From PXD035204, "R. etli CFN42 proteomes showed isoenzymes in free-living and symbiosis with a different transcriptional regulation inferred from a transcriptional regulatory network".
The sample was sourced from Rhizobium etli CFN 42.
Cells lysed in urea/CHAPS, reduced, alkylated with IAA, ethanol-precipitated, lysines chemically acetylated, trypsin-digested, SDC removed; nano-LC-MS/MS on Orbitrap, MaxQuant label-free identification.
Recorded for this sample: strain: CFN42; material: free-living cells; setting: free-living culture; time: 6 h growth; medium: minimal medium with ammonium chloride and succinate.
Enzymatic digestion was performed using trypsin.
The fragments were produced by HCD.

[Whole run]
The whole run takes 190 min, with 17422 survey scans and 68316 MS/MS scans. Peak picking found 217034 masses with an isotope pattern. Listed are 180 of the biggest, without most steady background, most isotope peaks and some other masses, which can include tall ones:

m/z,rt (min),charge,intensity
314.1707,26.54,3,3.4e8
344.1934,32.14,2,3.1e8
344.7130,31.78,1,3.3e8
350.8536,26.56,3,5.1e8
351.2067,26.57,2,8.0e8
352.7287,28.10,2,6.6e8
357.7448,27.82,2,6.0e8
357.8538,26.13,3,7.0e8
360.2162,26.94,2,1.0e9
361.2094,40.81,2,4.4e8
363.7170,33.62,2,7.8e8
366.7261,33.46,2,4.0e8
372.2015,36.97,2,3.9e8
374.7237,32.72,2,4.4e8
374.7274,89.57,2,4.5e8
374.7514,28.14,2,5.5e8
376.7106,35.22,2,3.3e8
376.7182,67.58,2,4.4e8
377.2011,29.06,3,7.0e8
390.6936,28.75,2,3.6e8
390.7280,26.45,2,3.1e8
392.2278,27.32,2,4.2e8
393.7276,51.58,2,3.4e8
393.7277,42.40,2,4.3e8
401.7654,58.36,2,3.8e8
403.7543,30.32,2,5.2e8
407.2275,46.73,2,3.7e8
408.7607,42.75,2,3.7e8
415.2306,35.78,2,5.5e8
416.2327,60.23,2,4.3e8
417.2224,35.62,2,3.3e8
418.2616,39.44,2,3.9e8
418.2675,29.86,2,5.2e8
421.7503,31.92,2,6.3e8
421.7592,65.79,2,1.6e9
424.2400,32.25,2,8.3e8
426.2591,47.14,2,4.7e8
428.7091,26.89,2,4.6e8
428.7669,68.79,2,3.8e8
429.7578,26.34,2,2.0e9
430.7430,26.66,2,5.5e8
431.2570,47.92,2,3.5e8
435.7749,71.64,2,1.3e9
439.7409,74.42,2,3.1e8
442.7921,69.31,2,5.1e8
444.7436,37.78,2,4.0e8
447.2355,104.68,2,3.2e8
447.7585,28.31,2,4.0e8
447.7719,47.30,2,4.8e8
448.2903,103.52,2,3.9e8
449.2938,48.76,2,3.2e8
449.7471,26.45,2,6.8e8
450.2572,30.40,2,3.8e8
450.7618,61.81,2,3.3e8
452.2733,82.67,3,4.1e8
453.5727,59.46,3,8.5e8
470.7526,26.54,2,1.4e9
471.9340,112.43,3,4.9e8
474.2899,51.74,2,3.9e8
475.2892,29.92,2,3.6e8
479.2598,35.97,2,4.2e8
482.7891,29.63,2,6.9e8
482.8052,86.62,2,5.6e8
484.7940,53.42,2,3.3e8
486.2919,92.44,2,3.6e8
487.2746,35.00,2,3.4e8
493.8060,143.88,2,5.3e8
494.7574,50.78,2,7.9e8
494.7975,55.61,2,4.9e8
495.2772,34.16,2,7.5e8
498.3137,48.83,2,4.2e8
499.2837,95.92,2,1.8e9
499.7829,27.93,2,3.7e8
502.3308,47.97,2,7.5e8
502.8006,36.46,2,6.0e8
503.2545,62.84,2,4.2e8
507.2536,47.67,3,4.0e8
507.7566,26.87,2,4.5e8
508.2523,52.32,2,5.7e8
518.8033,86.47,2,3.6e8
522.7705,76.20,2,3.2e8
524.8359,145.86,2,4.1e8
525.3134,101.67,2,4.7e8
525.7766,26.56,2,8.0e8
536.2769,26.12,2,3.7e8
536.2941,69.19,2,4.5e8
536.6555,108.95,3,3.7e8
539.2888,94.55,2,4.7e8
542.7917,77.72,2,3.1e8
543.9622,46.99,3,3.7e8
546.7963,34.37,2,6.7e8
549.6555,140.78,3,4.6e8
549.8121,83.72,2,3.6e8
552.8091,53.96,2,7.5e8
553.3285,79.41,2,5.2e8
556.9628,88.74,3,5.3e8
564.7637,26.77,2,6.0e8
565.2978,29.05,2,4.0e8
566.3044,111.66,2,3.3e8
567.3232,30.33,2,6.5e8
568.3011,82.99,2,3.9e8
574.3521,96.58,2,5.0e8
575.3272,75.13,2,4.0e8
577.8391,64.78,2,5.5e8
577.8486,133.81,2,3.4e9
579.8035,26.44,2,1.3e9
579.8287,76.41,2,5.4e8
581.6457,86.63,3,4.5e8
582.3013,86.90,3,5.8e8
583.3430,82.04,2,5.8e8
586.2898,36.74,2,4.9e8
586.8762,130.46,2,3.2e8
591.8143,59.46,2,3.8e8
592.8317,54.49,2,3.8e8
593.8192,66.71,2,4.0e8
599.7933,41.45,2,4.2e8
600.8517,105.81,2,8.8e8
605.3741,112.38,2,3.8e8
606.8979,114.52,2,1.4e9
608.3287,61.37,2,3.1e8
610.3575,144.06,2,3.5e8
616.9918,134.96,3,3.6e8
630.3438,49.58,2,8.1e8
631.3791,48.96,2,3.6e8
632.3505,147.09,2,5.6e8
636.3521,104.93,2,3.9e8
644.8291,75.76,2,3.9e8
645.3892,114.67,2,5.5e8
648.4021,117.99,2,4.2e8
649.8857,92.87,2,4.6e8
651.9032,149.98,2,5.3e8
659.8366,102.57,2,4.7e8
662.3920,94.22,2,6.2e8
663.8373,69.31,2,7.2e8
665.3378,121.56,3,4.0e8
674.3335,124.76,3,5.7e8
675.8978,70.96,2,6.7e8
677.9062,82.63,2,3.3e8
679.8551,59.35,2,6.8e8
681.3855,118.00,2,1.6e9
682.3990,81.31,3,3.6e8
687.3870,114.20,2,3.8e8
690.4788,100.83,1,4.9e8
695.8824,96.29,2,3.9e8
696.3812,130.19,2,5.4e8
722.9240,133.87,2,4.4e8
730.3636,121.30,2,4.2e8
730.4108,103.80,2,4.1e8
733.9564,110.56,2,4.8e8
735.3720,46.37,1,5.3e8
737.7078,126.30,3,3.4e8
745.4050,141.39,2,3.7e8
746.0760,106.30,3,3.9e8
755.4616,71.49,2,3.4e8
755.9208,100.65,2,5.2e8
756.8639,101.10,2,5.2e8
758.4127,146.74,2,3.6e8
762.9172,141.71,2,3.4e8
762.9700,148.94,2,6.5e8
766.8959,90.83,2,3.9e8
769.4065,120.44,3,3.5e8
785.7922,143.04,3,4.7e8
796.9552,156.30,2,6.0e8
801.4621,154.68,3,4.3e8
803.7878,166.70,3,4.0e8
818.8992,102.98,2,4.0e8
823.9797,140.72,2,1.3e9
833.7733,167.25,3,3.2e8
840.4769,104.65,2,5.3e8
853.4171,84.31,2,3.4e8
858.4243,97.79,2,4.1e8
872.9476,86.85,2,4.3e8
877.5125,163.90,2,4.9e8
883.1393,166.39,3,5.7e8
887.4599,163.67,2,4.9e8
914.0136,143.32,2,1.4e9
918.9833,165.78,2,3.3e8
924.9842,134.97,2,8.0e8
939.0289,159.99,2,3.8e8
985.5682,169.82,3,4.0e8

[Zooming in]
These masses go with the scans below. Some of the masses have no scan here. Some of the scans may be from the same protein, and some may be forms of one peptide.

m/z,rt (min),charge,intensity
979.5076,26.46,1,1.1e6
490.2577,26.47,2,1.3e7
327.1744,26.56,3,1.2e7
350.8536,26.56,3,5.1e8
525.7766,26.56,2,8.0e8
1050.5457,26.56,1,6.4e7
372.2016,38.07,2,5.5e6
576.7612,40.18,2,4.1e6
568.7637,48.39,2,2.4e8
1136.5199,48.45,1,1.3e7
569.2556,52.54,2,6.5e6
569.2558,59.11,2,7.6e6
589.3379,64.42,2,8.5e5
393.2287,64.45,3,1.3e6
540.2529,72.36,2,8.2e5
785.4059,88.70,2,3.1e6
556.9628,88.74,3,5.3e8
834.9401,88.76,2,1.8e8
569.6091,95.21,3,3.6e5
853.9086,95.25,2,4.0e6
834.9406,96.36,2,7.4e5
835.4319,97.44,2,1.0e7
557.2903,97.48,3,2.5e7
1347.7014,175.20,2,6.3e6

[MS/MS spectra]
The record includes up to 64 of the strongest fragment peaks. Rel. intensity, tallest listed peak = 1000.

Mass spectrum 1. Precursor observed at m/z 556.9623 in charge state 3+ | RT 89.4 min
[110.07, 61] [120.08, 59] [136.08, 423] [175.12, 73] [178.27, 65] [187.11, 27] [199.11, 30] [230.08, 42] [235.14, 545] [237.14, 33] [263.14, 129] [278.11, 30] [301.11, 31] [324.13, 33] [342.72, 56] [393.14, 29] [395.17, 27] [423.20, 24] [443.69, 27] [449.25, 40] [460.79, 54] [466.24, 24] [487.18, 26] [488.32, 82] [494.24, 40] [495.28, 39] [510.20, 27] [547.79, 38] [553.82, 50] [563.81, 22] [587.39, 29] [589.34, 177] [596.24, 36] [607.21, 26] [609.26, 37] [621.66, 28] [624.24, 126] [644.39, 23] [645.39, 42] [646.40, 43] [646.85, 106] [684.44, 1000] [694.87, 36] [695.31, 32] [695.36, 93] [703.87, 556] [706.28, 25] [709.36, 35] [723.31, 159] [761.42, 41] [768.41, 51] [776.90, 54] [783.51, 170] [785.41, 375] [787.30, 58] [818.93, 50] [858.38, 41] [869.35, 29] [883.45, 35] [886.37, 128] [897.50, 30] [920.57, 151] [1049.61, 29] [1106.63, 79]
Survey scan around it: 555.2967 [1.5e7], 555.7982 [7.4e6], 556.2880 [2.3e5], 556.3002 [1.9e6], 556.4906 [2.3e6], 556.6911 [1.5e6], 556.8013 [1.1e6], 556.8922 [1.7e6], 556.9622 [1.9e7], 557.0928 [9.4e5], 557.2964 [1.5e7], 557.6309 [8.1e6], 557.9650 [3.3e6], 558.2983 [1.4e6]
Marked peaks: 110.07 -> imm. H, 136.08 -> imm. Y, 175.12 -> y1+, 230.08 -> ND internal, 235.14 -> a2+, 237.14 -> HV internal, 263.14 -> b2+, 278.11 -> YN internal, 301.11 -> NDA internal, 324.13 -> GEH internal, 342.72 -> y6++, 393.14 -> YND internal, 395.17 -> AGEH internal, 423.20 -> GEHV internal, 443.69 -> b8++, 460.79 -> y8++, 488.32 -> y4+, 553.82 -> y10++, 587.39 -> y5+, 589.34 -> y11++, 646.85 -> y12++, 684.44 -> y6+, 694.87 -> y13-H2O++, 695.36 -> y13-NH3++, 703.87 -> y13++, 776.90 -> y14-NH3++, 783.51 -> y7+, 785.41 -> y14++, 858.38 -> a8+, 869.35 -> b8-NH3+, 886.37 -> b8+, 920.57 -> y8+, 1049.61 -> y9+, 1106.63 -> y10+
Best hit: VYNDAGEHVPVTVLR
ID confidence: 99%
Also possible: none
Source protein: Large ribosomal subunit protein uL3 (rplC, Q2K9L6)

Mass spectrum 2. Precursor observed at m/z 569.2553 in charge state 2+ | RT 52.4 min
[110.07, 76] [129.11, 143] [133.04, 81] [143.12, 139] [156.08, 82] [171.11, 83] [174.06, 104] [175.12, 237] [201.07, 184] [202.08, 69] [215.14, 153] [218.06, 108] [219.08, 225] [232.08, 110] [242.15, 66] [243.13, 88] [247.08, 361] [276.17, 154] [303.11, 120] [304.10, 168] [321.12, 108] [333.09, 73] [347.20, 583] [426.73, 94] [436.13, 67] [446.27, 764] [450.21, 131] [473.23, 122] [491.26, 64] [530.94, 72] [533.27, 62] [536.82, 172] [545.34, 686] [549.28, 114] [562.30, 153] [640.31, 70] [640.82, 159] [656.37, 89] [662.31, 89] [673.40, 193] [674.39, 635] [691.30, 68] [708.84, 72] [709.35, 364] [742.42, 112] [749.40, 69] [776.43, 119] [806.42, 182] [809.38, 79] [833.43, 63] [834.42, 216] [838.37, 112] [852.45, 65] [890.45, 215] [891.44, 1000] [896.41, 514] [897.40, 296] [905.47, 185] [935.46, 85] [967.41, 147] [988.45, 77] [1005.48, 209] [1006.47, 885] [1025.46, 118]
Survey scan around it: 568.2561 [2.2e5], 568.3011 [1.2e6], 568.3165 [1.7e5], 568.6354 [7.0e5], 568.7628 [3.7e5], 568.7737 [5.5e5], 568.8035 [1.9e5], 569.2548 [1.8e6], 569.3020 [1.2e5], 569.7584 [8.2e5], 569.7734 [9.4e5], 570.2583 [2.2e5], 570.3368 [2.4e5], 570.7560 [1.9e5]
Marked peaks: 133.04 -> imm. C(cam), 143.12 -> VA-CO internal, 171.11 -> VA internal, 175.12 -> y1+, 218.06 -> GC[Carbamidomethyl] internal, 219.08 -> a2+, 247.08 -> b2+, 276.17 -> y2+, 304.10 -> b3+, 333.09 -> DGC[Carbamidomethyl] internal, 347.20 -> y3+, 446.27 -> y4+, 545.34 -> y5+, 656.37 -> y6-H2O+, 674.39 -> y6+, 834.42 -> y7+, 891.44 -> y8+, 988.45 -> y9-H2O+, 1006.47 -> y9+
Best hit: MDGC[Carbamidomethyl]Q[Deamidated]VVATR
ID confidence: 99%
Also possible: none
Source protein: Large ribosomal subunit protein uL3 (rplC, Q2K9L6)

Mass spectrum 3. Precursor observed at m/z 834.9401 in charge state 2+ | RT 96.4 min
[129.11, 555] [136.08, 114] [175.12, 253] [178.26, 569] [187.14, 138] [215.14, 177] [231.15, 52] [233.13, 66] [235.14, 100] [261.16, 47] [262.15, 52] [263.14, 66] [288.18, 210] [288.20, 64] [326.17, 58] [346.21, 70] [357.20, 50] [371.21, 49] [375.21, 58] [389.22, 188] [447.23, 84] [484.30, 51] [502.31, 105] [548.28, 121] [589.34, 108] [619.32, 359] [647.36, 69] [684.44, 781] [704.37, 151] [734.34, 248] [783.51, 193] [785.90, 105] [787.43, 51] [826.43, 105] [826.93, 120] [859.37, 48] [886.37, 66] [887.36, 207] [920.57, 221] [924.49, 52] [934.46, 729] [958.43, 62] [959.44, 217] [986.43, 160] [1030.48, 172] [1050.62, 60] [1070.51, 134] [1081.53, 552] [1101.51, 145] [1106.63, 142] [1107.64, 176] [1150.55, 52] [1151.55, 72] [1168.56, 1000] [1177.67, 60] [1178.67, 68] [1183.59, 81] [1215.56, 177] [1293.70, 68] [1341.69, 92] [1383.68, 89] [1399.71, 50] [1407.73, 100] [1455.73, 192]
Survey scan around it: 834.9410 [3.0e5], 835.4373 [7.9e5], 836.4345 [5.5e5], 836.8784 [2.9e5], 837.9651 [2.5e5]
Same neutral mass as scan 1, in a different charge state, but 7 min later. Recurring here: that scan's b2+, b8+, y1+, y6+, y7+, y8+, y10+ and y11++.
Marked peaks: 136.08 -> imm. Y, 175.12 -> y1+, 235.14 -> a2+, 263.14 -> b2+, 288.20 -> y2+, 589.34 -> y11++, 684.44 -> y6+, 783.51 -> y7+, 826.43 -> parent-NH3++, 826.93 -> parent-NH3++ isotope, 886.37 -> b8+, 920.57 -> y8+, 1106.63 -> y10+, 1107.64 -> y10+ isotope, 1177.67 -> y11+, 1178.67 -> y11+ isotope
Best hit: VYNDAGEHVPVTVLR
ID confidence: 99%
Also possible: none
Source protein: Large ribosomal subunit protein uL3 (rplC, Q2K9L6)

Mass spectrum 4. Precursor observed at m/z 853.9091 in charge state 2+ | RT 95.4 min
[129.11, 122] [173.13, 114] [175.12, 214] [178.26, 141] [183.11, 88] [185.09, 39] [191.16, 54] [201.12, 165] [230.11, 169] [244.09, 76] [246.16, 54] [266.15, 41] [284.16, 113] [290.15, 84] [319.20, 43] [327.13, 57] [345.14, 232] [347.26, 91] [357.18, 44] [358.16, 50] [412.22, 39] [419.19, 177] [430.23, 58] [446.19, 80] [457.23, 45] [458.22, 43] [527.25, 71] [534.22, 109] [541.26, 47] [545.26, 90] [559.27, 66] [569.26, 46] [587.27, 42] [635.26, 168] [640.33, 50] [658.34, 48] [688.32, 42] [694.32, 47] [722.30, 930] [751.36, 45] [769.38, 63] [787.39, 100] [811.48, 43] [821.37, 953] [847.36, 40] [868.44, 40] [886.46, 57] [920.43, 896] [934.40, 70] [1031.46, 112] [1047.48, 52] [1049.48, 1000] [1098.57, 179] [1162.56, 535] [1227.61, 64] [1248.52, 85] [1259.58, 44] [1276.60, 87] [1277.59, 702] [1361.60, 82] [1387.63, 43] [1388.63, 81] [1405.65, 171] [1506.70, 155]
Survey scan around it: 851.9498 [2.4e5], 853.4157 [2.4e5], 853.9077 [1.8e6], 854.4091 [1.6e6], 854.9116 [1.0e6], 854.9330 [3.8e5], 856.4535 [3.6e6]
Marked peaks: 173.13 -> a2+, 175.12 -> y1+, 183.11 -> b2-H2O+, 201.12 -> b2+, 230.11 -> TQ internal, 244.09 -> QN[Deamidated] internal, 284.16 -> b3-H2O+, 290.15 -> y2+, 327.13 -> TQN[Deamidated]-H2O internal, 345.14 -> TQN[Deamidated] internal, 357.18 -> QN[Deamidated]L internal, 358.16 -> N[Deamidated]LE internal, 412.22 -> b4-H2O+, 419.19 -> y3+, 430.23 -> b4+, 446.19 -> TTQN[Deamidated] internal, 457.23 -> N[Deamidated]LEV internal, 458.22 -> TQN[Deamidated]L internal, 527.25 -> b5-H2O+, 534.22 -> y4+, 545.26 -> b5+, 635.26 -> y5+, 640.33 -> b6-H2O+, 658.34 -> b6+, 694.32 -> y12-H2O++, 722.30 -> y6+, 769.38 -> b7-H2O+, 787.39 -> b7+, 821.37 -> y7+, 868.44 -> b8-H2O+, 886.46 -> b8+, 920.43 -> y8+, 1031.46 -> y9-H2O+, 1049.48 -> y9+, 1162.56 -> y10+, 1259.58 -> y11-H2O+, 1277.59 -> y11+, 1387.63 -> y12-H2O+, 1388.63 -> y12-NH3+, 1405.65 -> y12+, 1506.70 -> y13+
Best hit: VTTQN[Deamidated]LEVVSTDEDR
ID confidence: 99%
Also possible: none
Source protein: Large ribosomal subunit protein uL3 (rplC, Q2K9L6)

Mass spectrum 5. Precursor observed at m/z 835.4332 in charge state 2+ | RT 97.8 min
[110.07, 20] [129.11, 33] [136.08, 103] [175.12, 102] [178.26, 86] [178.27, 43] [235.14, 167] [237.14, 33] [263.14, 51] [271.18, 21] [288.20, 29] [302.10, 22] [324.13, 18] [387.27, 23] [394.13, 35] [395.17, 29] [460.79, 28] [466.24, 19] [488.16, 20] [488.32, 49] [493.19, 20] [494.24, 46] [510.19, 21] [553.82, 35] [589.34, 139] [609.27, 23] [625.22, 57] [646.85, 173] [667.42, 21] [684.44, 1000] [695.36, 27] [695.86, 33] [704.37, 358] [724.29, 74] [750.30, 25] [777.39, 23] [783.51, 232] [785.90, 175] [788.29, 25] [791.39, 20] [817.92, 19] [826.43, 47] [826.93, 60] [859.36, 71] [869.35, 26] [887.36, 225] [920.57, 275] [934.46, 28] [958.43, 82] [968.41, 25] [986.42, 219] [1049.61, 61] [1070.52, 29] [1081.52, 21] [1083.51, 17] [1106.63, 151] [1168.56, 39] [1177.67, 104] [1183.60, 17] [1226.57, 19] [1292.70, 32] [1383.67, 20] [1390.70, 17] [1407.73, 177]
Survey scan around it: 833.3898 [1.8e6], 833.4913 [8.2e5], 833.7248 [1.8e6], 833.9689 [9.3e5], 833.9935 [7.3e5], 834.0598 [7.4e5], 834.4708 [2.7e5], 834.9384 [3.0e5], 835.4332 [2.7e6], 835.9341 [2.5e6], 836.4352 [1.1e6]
Against scan 3, this peptide measures about 0.99 Da heavier. Recurring here: that scan's y1+, y2+, y6+, y7+, y8+, y10+, y11+ and y11++. Shifted by that mass: that scan's b8+ to 887.36.
Marked peaks: 110.07 -> imm. H, 136.08 -> imm. Y, 175.12 -> y1+, 235.14 -> a2+, 237.14 -> HV internal, 263.14 -> b2+, 271.18 -> y2-NH3+, 288.20 -> y2+, 302.10 -> N[Deamidated]DA internal, 324.13 -> GEH internal, 387.27 -> y3+, 394.13 -> YN[Deamidated]D internal, 395.17 -> AGEH internal, 460.79 -> y8++, 488.32 -> y4+, 493.19 -> b4+, 553.82 -> y10++, 589.34 -> y11++, 646.85 -> y12++, 667.42 -> y6-NH3+, 684.44 -> y6+, 695.36 -> y13-H2O++, 695.86 -> y13-NH3++, 704.37 -> y13++, 750.30 -> b7+, 777.39 -> y14-NH3++, 783.51 -> y7+, 785.90 -> y14++, 826.43 -> parent-H2O++, 826.93 -> parent-H2O++ isotope, 859.36 -> a8+, 869.35 -> b8-H2O+, 887.36 -> b8+, 920.57 -> y8+, 958.43 -> a9+, 968.41 -> b9-H2O+, 986.42 -> b9+, 1049.61 -> y9+, 1106.63 -> y10+, 1177.67 -> y11+, 1292.70 -> y12+, 1390.70 -> y13-NH3+, 1407.73 -> y13+
Best hit: VYN[Deamidated]DAGEHVPVTVLR
ID confidence: 99%
Also possible: none
Source protein: Large ribosomal subunit protein uL3 (rplC, Q2K9L6)

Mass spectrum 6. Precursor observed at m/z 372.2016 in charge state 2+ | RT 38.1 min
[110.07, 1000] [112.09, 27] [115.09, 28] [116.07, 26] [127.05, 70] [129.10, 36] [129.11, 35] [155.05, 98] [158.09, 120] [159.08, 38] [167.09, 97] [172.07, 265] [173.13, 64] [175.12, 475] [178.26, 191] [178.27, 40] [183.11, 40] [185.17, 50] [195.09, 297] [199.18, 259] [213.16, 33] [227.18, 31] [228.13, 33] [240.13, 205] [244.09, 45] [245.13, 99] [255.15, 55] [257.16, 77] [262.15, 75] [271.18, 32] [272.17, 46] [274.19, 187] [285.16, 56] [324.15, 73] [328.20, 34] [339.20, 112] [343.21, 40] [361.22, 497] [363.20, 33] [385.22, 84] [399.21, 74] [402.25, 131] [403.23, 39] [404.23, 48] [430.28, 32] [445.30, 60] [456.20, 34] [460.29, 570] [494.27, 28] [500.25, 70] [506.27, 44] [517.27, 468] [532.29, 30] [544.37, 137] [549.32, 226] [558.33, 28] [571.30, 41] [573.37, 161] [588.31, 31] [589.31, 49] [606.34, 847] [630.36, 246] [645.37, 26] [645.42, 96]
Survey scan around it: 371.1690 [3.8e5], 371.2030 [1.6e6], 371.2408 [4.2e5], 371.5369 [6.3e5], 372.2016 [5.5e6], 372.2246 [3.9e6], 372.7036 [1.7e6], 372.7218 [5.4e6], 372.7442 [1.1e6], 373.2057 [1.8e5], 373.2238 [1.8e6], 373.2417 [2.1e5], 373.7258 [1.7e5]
Marked peaks: 110.07 -> imm. H, 112.09 -> imm. R-NH3, 158.09 -> y1-NH3+, 167.09 -> a2+, 175.12 -> y1+, 195.09 -> b2+, 228.13 -> GGL internal, 271.18 -> y2-NH3+, 324.15 -> b3-H2O+, 328.20 -> y3-NH3+, 363.20 -> parent-H2O++, 385.22 -> y4-NH3+, 402.25 -> y4+, 456.20 -> b5+, 532.29 -> y5-NH3+, 549.32 -> y5+, 589.31 -> y6-NH3+, 606.34 -> y6+
Best hit: HGFGGLR
ID confidence: 99%
Also possible: none
Source protein: Large ribosomal subunit protein uL3 (rplC, Q2K9L6)
Apparently also in the isolation window: GNIVVSR, charge 2, m/z 372.72; its peaks: 172.07 -> b2+, 262.15 -> y2+, 285.16 -> b3+, 361.22 -> y3+, 460.29 -> y4+, 573.37 -> y5+

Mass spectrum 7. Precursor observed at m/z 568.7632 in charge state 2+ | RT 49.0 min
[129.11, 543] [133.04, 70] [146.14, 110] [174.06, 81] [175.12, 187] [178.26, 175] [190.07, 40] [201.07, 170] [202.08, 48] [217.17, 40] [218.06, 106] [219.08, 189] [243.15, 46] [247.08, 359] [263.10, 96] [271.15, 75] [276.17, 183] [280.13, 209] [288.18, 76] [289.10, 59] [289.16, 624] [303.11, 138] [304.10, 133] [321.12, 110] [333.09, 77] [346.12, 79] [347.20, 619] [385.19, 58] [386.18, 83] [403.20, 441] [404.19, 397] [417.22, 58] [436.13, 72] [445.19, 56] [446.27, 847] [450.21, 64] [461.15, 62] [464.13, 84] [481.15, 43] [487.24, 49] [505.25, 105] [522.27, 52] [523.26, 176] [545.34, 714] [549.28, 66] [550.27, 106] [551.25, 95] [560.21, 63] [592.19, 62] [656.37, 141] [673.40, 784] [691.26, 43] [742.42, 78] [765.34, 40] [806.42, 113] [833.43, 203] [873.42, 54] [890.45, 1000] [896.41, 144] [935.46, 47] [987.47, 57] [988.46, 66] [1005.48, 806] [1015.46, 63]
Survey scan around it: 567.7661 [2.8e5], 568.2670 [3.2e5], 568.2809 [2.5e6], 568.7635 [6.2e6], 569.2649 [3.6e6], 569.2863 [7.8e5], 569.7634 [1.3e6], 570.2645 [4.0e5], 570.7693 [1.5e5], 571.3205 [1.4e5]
Relative to scan 2, the neutral mass is about 0.98 Da lighter. Recurring here: scan 2's b2+, b3+, y1+, y2+, y3+, y4+ and y5+. Shifted by that mass: that scan's y6+ to 673.40, y7+ to 833.43, y8+ to 890.45, y9+ to 1005.48.
Marked peaks: 133.04 -> imm. C(cam), 175.12 -> y1+, 190.07 -> GC[Carbamidomethyl]-CO internal, 218.06 -> GC[Carbamidomethyl] internal, 219.08 -> a2+, 247.08 -> b2+, 276.17 -> y2+, 289.10 -> C[Carbamidomethyl]Q internal, 304.10 -> b3+, 333.09 -> DGC[Carbamidomethyl] internal, 346.12 -> GC[Carbamidomethyl]Q internal, 347.20 -> y3+, 417.22 -> y7++, 436.13 -> a4+, 445.19 -> GC[Carbamidomethyl]QV internal, 446.27 -> y4+, 461.15 -> DGC[Carbamidomethyl]Q internal, 464.13 -> b4+, 545.34 -> y5+, 592.19 -> b5+, 656.37 -> y6-NH3+, 673.40 -> y6+, 691.26 -> b6+, 833.43 -> y7+, 873.42 -> y8-NH3+, 890.45 -> y8+, 987.47 -> y9-H2O+, 988.46 -> y9-NH3+, 1005.48 -> y9+
Best hit: MDGC[Carbamidomethyl]QVVATR
ID confidence: 99%
Also possible: none
Source protein: Large ribosomal subunit protein uL3 (rplC, Q2K9L6)

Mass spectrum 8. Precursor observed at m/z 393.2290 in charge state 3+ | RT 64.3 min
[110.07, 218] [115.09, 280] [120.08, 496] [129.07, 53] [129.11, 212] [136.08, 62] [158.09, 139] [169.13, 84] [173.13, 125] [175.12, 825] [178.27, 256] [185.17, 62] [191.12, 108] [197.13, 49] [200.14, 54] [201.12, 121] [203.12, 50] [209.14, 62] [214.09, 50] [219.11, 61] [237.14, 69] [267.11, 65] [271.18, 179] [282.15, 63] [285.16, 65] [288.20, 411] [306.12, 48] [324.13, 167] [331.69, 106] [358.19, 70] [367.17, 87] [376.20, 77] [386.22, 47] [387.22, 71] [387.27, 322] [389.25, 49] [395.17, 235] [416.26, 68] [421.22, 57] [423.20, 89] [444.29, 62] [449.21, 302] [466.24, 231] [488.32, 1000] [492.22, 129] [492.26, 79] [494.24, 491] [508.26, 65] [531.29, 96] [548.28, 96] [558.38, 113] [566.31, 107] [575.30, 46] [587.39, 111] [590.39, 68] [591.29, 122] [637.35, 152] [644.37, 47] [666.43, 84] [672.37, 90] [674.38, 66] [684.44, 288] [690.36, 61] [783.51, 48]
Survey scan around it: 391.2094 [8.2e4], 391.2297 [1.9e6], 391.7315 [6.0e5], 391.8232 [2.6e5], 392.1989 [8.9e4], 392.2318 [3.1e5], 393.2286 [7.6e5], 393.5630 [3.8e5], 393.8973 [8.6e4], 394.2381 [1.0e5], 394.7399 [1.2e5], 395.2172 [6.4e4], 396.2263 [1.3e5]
Compared with scan 1, the neutral mass is about 491.20 Da lighter. Recurring here: that scan's y1+, y4+, y5+, y6+ and y7+. Moved by the same mass: that scan's b8+ to 395.17 (b4+ here).
Marked peaks: 110.07 -> imm. H, 129.07 -> b2+, 158.09 -> y1-NH3+, 169.13 -> VP-CO internal, 173.13 -> VT-CO internal, 175.12 -> y1+, 197.13 -> VP internal, 201.12 -> VT internal, 209.14 -> HV-CO internal, 237.14 -> HV internal, 267.11 -> EH internal, 271.18 -> y2-NH3+, 288.20 -> y2+, 306.12 -> GEH-H2O internal, 324.13 -> GEH internal, 367.17 -> a4+, 387.27 -> y3+, 395.17 -> b4+, 423.20 -> GEHV internal, 466.24 -> a5+, 488.32 -> y4+, 494.24 -> b5+, 587.39 -> y5+, 591.29 -> b6+, 666.43 -> y6-H2O+, 684.44 -> y6+, 690.36 -> b7+, 783.51 -> y7+
Best hit: AGEHVPVTVLR
ID confidence: 99%
Also possible: none
Source protein: Large ribosomal subunit protein uL3 (rplC, Q2K9L6)

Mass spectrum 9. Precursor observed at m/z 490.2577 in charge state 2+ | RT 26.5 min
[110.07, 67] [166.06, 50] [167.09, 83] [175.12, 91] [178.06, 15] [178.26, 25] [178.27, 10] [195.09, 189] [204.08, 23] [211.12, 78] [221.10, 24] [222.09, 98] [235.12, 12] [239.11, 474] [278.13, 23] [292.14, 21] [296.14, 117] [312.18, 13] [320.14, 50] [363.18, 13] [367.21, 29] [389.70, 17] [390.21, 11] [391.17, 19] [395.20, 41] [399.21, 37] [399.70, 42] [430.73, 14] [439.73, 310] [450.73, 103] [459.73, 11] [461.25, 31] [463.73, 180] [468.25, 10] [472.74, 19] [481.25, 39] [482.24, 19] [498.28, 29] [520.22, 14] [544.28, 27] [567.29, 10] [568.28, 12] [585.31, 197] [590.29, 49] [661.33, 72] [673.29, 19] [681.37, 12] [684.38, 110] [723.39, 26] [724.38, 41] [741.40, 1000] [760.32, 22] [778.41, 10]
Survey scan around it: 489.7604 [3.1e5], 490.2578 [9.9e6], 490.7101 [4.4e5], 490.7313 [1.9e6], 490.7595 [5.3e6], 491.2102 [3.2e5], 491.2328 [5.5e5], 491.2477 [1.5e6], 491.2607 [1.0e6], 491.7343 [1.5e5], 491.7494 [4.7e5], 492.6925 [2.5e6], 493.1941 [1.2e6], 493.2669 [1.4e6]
Marked peaks: 110.07 -> imm. H, 167.09 -> HG-CO internal, 175.12 -> y1+, 195.09 -> HG internal, 211.12 -> a2+, 221.10 -> b2-H2O+, 239.11 -> b2+, 278.13 -> b3-H2O+, 296.14 -> b3+, 312.18 -> y2+, 367.21 -> a4+, 395.20 -> b4+, 399.21 -> y3+, 430.73 -> y8-H2O++, 439.73 -> y8++, 481.25 -> parent-H2O++, 482.24 -> b5+, 498.28 -> y4+, 568.28 -> y5-NH3+, 585.31 -> y5+, 684.38 -> y6+, 723.39 -> y7-H2O+, 724.38 -> y7-NH3+, 741.40 -> y7+
Best hit: THGVSVSHR
ID confidence: 99%
Also possible: none
Source protein: Large ribosomal subunit protein uL3 (rplC, Q2K9L6)

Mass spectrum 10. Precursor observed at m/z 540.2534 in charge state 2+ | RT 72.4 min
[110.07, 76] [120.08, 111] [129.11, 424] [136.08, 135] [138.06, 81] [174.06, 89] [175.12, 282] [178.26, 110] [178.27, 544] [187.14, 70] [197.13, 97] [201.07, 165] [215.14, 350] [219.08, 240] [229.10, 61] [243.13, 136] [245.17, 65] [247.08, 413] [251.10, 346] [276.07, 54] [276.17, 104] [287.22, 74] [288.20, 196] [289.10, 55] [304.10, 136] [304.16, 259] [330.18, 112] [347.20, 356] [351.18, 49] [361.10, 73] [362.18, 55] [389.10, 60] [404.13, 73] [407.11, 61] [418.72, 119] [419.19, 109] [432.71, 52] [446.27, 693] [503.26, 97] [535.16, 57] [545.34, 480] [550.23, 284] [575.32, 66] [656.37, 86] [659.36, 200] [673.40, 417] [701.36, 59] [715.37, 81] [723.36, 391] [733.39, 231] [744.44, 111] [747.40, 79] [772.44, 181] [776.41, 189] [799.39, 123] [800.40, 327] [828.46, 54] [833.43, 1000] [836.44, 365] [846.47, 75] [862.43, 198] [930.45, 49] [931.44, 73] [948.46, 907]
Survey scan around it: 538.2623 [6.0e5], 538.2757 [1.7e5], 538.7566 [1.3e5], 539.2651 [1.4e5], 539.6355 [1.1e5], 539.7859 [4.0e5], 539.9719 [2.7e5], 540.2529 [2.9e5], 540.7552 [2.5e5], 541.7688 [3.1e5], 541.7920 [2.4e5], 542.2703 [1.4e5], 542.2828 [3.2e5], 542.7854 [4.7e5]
Against scan 7, this peptide measures about 57.02 Da lighter. Recurring here: scan 7's b2+, b3+, y1+, y2+, y3+, y4+, y5+ and y6+. Shifted by that mass: that scan's b4+ to 407.11, b5+ to 535.16, y7+ to 776.41, y8+ to 833.43, y9+ to 948.46.
Marked peaks: 175.12 -> y1+, 219.08 -> a2+, 247.08 -> b2+, 276.07 -> DGC internal, 276.17 -> y2+, 289.10 -> GCQ internal, 304.10 -> b3+, 330.18 -> y3-NH3+, 347.20 -> y3+, 389.10 -> b4-H2O+, 404.13 -> DGCQ internal, 407.11 -> b4+, 446.27 -> y4+, 535.16 -> b5+, 545.34 -> y5+, 656.37 -> y6-NH3+, 673.40 -> y6+, 776.41 -> y7+, 833.43 -> y8+, 930.45 -> y9-H2O+, 931.44 -> y9-NH3+, 948.46 -> y9+
Best hit: MDGCQVVATR
ID confidence: 99%
Also possible: none
Source protein: Large ribosomal subunit protein uL3 (rplC, Q2K9L6)

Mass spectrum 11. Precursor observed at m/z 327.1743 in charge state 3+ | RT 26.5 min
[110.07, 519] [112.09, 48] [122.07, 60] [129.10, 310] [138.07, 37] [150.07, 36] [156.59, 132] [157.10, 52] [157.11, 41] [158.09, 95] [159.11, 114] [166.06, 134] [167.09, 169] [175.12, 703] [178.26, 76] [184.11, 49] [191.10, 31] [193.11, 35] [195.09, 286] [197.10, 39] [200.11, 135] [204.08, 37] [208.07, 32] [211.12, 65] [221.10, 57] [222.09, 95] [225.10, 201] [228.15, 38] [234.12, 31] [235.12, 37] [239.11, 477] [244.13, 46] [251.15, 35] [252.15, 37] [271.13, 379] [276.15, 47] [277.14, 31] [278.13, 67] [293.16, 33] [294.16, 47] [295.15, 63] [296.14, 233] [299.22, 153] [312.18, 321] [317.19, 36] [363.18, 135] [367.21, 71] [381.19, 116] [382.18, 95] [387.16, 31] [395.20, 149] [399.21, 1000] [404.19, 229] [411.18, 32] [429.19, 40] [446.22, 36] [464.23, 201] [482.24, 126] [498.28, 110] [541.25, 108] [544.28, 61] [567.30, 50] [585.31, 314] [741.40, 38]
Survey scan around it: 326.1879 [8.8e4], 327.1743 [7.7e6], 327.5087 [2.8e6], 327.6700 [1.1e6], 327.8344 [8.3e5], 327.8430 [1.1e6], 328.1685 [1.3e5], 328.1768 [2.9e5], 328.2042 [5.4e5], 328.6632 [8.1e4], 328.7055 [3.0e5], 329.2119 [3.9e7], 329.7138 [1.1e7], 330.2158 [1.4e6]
The same neutral mass as scan 9, at another charge and at about the same time. The peaks in common include scan 9's b4+, b5+, y1+, y2+, y3+, y4+, y5+ and y7+.
Marked peaks: 110.07 -> imm. H, 112.09 -> imm. R-NH3, 129.10 -> GV-CO internal, 156.59 -> y2++, 157.10 -> GV internal, 157.11 -> y1-H2O+, 158.09 -> y1-NH3+, 167.09 -> HG-CO internal, 175.12 -> y1+, 191.10 -> y3-H2O++, 195.09 -> HG internal, 197.10 -> SH-CO internal, 200.11 -> y3++, 211.12 -> a2+, 221.10 -> b2-H2O+, 225.10 -> SH internal, 239.11 -> b2+, 244.13 -> GVS internal, 278.13 -> b3-H2O+, 293.16 -> y5++, 294.16 -> HGV internal, 295.15 -> y2-NH3+, 296.14 -> b3+, 312.18 -> y2+, 367.21 -> a4+, 381.19 -> HGVS internal, 382.18 -> y3-NH3+, 395.20 -> b4+, 399.21 -> y3+, 464.23 -> b5-H2O+, 482.24 -> b5+, 498.28 -> y4+, 567.30 -> y5-H2O+, 585.31 -> y5+, 741.40 -> y7+
Best hit: THGVSVSHR
ID confidence: 99%
Also possible: none
Source protein: Large ribosomal subunit protein uL3 (rplC, Q2K9L6)

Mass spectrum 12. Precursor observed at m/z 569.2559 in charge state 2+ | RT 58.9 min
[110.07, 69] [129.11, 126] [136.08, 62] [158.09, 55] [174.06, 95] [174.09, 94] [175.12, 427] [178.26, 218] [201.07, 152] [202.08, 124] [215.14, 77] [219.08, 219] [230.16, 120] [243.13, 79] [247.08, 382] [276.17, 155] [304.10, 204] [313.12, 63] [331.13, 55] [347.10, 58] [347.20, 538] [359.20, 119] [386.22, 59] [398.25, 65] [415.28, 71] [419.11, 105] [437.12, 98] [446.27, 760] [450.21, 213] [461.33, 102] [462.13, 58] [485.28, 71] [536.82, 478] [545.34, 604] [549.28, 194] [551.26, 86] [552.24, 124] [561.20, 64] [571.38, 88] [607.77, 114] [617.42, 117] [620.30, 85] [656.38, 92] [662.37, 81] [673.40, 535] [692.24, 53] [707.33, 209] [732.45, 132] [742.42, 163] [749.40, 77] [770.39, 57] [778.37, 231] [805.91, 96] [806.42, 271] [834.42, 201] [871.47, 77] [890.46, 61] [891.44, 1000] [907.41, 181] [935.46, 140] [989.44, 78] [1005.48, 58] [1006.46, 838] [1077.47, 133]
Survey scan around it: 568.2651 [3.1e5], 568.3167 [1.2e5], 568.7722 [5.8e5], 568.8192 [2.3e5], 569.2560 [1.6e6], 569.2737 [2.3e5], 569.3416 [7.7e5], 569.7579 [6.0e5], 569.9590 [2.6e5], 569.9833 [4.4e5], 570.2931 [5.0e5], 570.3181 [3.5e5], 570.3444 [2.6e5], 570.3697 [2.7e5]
The same precursor as scan 2, but 7 min later. The peaks in common include that scan's y1+, y2+, y3+, y4+, y5+, y7+, y8+ and y9+.
Marked peaks: 158.09 -> y1-NH3+, 175.12 -> y1+, 219.08 -> a2+, 247.08 -> b2+, 276.17 -> y2+, 304.10 -> b3+, 347.10 -> GC[Carbamidomethyl]Q[Deamidated] internal, 347.20 -> y3+, 446.27 -> y4+, 462.13 -> DGC[Carbamidomethyl]Q[Deamidated] internal, 545.34 -> y5+, 656.38 -> y6-H2O+, 692.24 -> b6+, 834.42 -> y7+, 891.44 -> y8+, 989.44 -> y9-NH3+, 1006.46 -> y9+
Best hit: MDGC[Carbamidomethyl]Q[Deamidated]VVATR
ID confidence: 99%
Also possible: none
Source protein: Large ribosomal subunit protein uL3 (rplC, Q2K9L6)

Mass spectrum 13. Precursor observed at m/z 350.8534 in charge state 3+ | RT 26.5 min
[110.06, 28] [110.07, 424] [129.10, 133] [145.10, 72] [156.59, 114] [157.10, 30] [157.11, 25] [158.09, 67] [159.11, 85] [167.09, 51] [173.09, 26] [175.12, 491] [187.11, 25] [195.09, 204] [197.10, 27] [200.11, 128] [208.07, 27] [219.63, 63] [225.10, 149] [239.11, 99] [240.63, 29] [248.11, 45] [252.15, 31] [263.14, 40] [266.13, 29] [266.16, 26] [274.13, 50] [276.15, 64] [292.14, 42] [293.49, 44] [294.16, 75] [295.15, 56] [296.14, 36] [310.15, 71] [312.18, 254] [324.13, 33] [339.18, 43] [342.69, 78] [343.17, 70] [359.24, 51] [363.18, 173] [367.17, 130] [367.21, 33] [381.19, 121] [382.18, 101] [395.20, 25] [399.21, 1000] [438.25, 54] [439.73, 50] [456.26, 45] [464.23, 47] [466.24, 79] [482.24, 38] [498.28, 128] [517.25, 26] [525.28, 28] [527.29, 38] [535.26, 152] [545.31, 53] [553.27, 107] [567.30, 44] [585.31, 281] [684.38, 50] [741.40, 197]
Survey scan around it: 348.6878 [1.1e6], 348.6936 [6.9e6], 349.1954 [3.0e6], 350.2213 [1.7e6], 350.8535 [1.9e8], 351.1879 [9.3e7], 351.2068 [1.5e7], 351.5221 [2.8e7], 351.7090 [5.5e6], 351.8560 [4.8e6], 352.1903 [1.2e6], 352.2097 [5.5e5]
Against scan 11, the neutral mass is about 71.04 Da heavier. The two peak together, so the shorter may have broken off the longer in the ion source. Shared peaks include that scan's y1+, y2+, y2++, y3+, y3++, y4+, y5+ and y7+. Shifted by that mass: scan 11's b2+ to 310.15 (b3+ here), b3+ to 367.17 (b4+ here), b4+ to 466.24 (b5+ here), b5+ to 553.27 (b6+ here).
Marked peaks: 110.07 -> imm. H, 129.10 -> GV-CO internal, 145.10 -> a2+, 156.59 -> y2++, 157.10 -> GV internal, 157.11 -> y1-H2O+, 158.09 -> y1-NH3+, 159.11 -> VS-CO internal, 167.09 -> HG-CO internal, 173.09 -> b2+, 175.12 -> y1+, 187.11 -> VS internal, 195.09 -> HG internal, 197.10 -> SH-CO internal, 200.11 -> y3++, 225.10 -> SH internal, 239.11 -> TH internal, 292.14 -> b3-H2O+, 293.49 -> y8+++, 294.16 -> HGV internal, 295.15 -> y2-NH3+, 296.14 -> THG internal, 310.15 -> b3+, 312.18 -> y2+, 339.18 -> a4+, 342.69 -> y6++, 367.17 -> b4+, 381.19 -> HGVS internal, 382.18 -> y3-NH3+, 395.20 -> THGV internal, 399.21 -> y3+, 438.25 -> a5+, 439.73 -> y8++, 466.24 -> b5+, 498.28 -> y4+, 525.28 -> a6+, 535.26 -> b6-H2O+, 553.27 -> b6+, 567.30 -> y5-H2O+, 585.31 -> y5+, 684.38 -> y6+, 741.40 -> y7+
Best hit: ATHGVSVSHR
ID confidence: 99%
Also possible: none
Source protein: Large ribosomal subunit protein uL3 (rplC, Q2K9L6)

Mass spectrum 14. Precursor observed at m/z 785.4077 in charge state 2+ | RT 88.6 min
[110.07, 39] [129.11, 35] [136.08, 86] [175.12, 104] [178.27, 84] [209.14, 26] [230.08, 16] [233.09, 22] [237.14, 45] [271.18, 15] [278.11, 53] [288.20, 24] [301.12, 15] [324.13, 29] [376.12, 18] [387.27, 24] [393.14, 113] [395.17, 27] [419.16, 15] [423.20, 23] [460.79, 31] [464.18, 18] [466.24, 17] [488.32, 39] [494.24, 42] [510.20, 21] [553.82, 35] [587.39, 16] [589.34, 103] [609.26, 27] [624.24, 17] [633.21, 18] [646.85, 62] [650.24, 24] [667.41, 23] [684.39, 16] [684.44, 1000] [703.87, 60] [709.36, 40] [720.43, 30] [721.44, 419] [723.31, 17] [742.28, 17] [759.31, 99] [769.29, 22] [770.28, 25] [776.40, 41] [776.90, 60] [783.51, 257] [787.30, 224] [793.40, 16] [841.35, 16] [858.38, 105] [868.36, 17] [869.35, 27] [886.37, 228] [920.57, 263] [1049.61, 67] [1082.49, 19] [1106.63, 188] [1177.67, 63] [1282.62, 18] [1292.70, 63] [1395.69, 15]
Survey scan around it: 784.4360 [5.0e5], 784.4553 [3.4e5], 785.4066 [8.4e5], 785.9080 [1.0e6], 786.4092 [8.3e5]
Against scan 1, this peptide measures about 99.06 Da lighter. Recurring here: scan 1's y8+, y8++, y9+, y10+, y10++, y11++, y12++ and y13++. Shifted by that mass: that scan's b8+ to 787.30 (b7+ here).
Marked peaks: 110.07 -> imm. H, 136.08 -> imm. Y, 175.12 -> y1+, 209.14 -> HV-CO internal, 230.08 -> ND internal, 237.14 -> HV internal, 271.18 -> y2-NH3+, 278.11 -> b2+, 288.20 -> y2+, 301.12 -> NDA internal, 324.13 -> GEH internal, 376.12 -> b3-NH3+, 387.27 -> y3+, 393.14 -> b3+, 395.17 -> AGEH internal, 423.20 -> GEHV internal, 460.79 -> y8++, 464.18 -> b4+, 488.32 -> y4+, 553.82 -> y10++, 587.39 -> y5+, 589.34 -> y11++, 633.21 -> b6-NH3+, 646.85 -> y12++, 650.24 -> b6+, 667.41 -> y6-NH3+, 684.44 -> y6+, 703.87 -> y13++, 759.31 -> a7+, 769.29 -> b7-H2O+, 770.28 -> b7-NH3+, 776.40 -> parent-H2O++, 776.90 -> parent-NH3++, 783.51 -> y7+, 787.30 -> b7+, 858.38 -> a8+, 868.36 -> b8-H2O+, 869.35 -> b8-NH3+, 886.37 -> b8+, 920.57 -> y8+, 1049.61 -> y9+, 1082.49 -> b10+, 1106.63 -> y10+, 1177.67 -> y11+, 1282.62 -> b12+, 1292.70 -> y12+, 1395.69 -> b13+
Best hit: YNDAGEHVPVTVLR
ID confidence: 99%
Also possible: none
Source protein: Large ribosomal subunit protein uL3 (rplC, Q2K9L6)

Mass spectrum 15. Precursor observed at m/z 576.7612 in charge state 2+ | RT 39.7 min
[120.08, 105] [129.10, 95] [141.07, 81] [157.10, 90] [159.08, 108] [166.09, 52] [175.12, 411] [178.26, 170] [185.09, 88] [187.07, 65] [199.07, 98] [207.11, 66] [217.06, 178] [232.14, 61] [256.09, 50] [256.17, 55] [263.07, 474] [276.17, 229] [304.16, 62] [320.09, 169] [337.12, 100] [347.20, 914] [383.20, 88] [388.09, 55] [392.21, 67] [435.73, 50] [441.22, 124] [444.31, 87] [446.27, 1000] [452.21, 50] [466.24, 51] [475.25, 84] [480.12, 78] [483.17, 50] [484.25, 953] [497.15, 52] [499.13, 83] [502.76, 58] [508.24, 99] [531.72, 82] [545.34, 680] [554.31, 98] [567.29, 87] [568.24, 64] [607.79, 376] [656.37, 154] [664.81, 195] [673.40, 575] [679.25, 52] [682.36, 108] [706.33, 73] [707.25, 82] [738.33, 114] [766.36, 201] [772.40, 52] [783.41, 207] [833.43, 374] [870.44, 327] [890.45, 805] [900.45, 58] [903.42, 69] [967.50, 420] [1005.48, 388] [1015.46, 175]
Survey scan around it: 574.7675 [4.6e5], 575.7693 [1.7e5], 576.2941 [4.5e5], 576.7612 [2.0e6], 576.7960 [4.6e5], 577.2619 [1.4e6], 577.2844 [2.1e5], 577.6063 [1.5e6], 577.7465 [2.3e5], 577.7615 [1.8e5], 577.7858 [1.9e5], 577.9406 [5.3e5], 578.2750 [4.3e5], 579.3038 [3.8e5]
Relative to scan 7, the neutral mass is about 16.00 Da heavier. Recurring here: scan 7's y2+, y3+, y4+, y5+, y6+, y7+, y8+ and y9+. Moved by the same mass: scan 7's b2+ to 263.07, b3+ to 320.09, b4+ to 480.12, b6+ to 707.25.
Marked peaks: 175.12 -> y1+, 199.07 -> b2-CH4SO+, 256.09 -> b3-CH4SO+, 263.07 -> b2+, 276.17 -> y2+, 320.09 -> b3+, 347.20 -> y3+, 446.27 -> y4+, 480.12 -> b4+, 545.34 -> y5+, 568.24 -> parent-NH3++, 656.37 -> y6-NH3+, 673.40 -> y6+, 679.25 -> a6+, 707.25 -> b6+, 833.43 -> y7+, 890.45 -> y8+, 1005.48 -> y9+
Best hit: M[Oxidation]DGC[Carbamidomethyl]QVVATR
ID confidence: 99%
Also possible: none
Source protein: Large ribosomal subunit protein uL3 (rplC, Q2K9L6)

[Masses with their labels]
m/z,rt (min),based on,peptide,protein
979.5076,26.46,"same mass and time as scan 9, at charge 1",THGVSVSHR,rplC
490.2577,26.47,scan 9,THGVSVSHR,rplC
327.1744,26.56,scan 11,THGVSVSHR,rplC
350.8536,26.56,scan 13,ATHGVSVSHR,rplC
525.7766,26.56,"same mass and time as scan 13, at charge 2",ATHGVSVSHR,rplC
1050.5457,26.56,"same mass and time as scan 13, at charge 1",ATHGVSVSHR,rplC
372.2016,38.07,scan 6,HGFGGLR,rplC
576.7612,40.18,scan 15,M[Oxidation]DGC[Carbamidomethyl]QVVATR,rplC
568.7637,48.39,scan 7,MDGC[Carbamidomethyl]QVVATR,rplC
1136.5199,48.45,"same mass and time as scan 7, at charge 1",MDGC[Carbamidomethyl]QVVATR,rplC
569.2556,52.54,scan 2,MDGC[Carbamidomethyl]Q[Deamidated]VVATR,rplC
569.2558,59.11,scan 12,MDGC[Carbamidomethyl]Q[Deamidated]VVATR,rplC
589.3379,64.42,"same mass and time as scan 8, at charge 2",AGEHVPVTVLR,rplC
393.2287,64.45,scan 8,AGEHVPVTVLR,rplC
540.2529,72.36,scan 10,MDGCQVVATR,rplC
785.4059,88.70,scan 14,YNDAGEHVPVTVLR,rplC
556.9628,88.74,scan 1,VYNDAGEHVPVTVLR,rplC
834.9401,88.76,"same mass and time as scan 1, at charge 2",VYNDAGEHVPVTVLR,rplC
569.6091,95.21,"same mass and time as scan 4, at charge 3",VTTQN[Deamidated]LEVVSTDEDR,rplC
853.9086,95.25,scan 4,VTTQN[Deamidated]LEVVSTDEDR,rplC
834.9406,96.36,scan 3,VYNDAGEHVPVTVLR,rplC
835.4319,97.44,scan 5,VYN[Deamidated]DAGEHVPVTVLR,rplC
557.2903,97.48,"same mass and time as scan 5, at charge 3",VYN[Deamidated]DAGEHVPVTVLR,rplC
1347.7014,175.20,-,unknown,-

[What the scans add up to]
- Scans 1, 2, 3, 4, 5, 6, 7, 8, 9, 10, 11, 12, 13, 14 and 15: 8 peptides of Large ribosomal subunit protein uL3 (rplC, Q2K9L6). These scans cover residues 15-39, 126-142 and 171-185 of its 213 residues.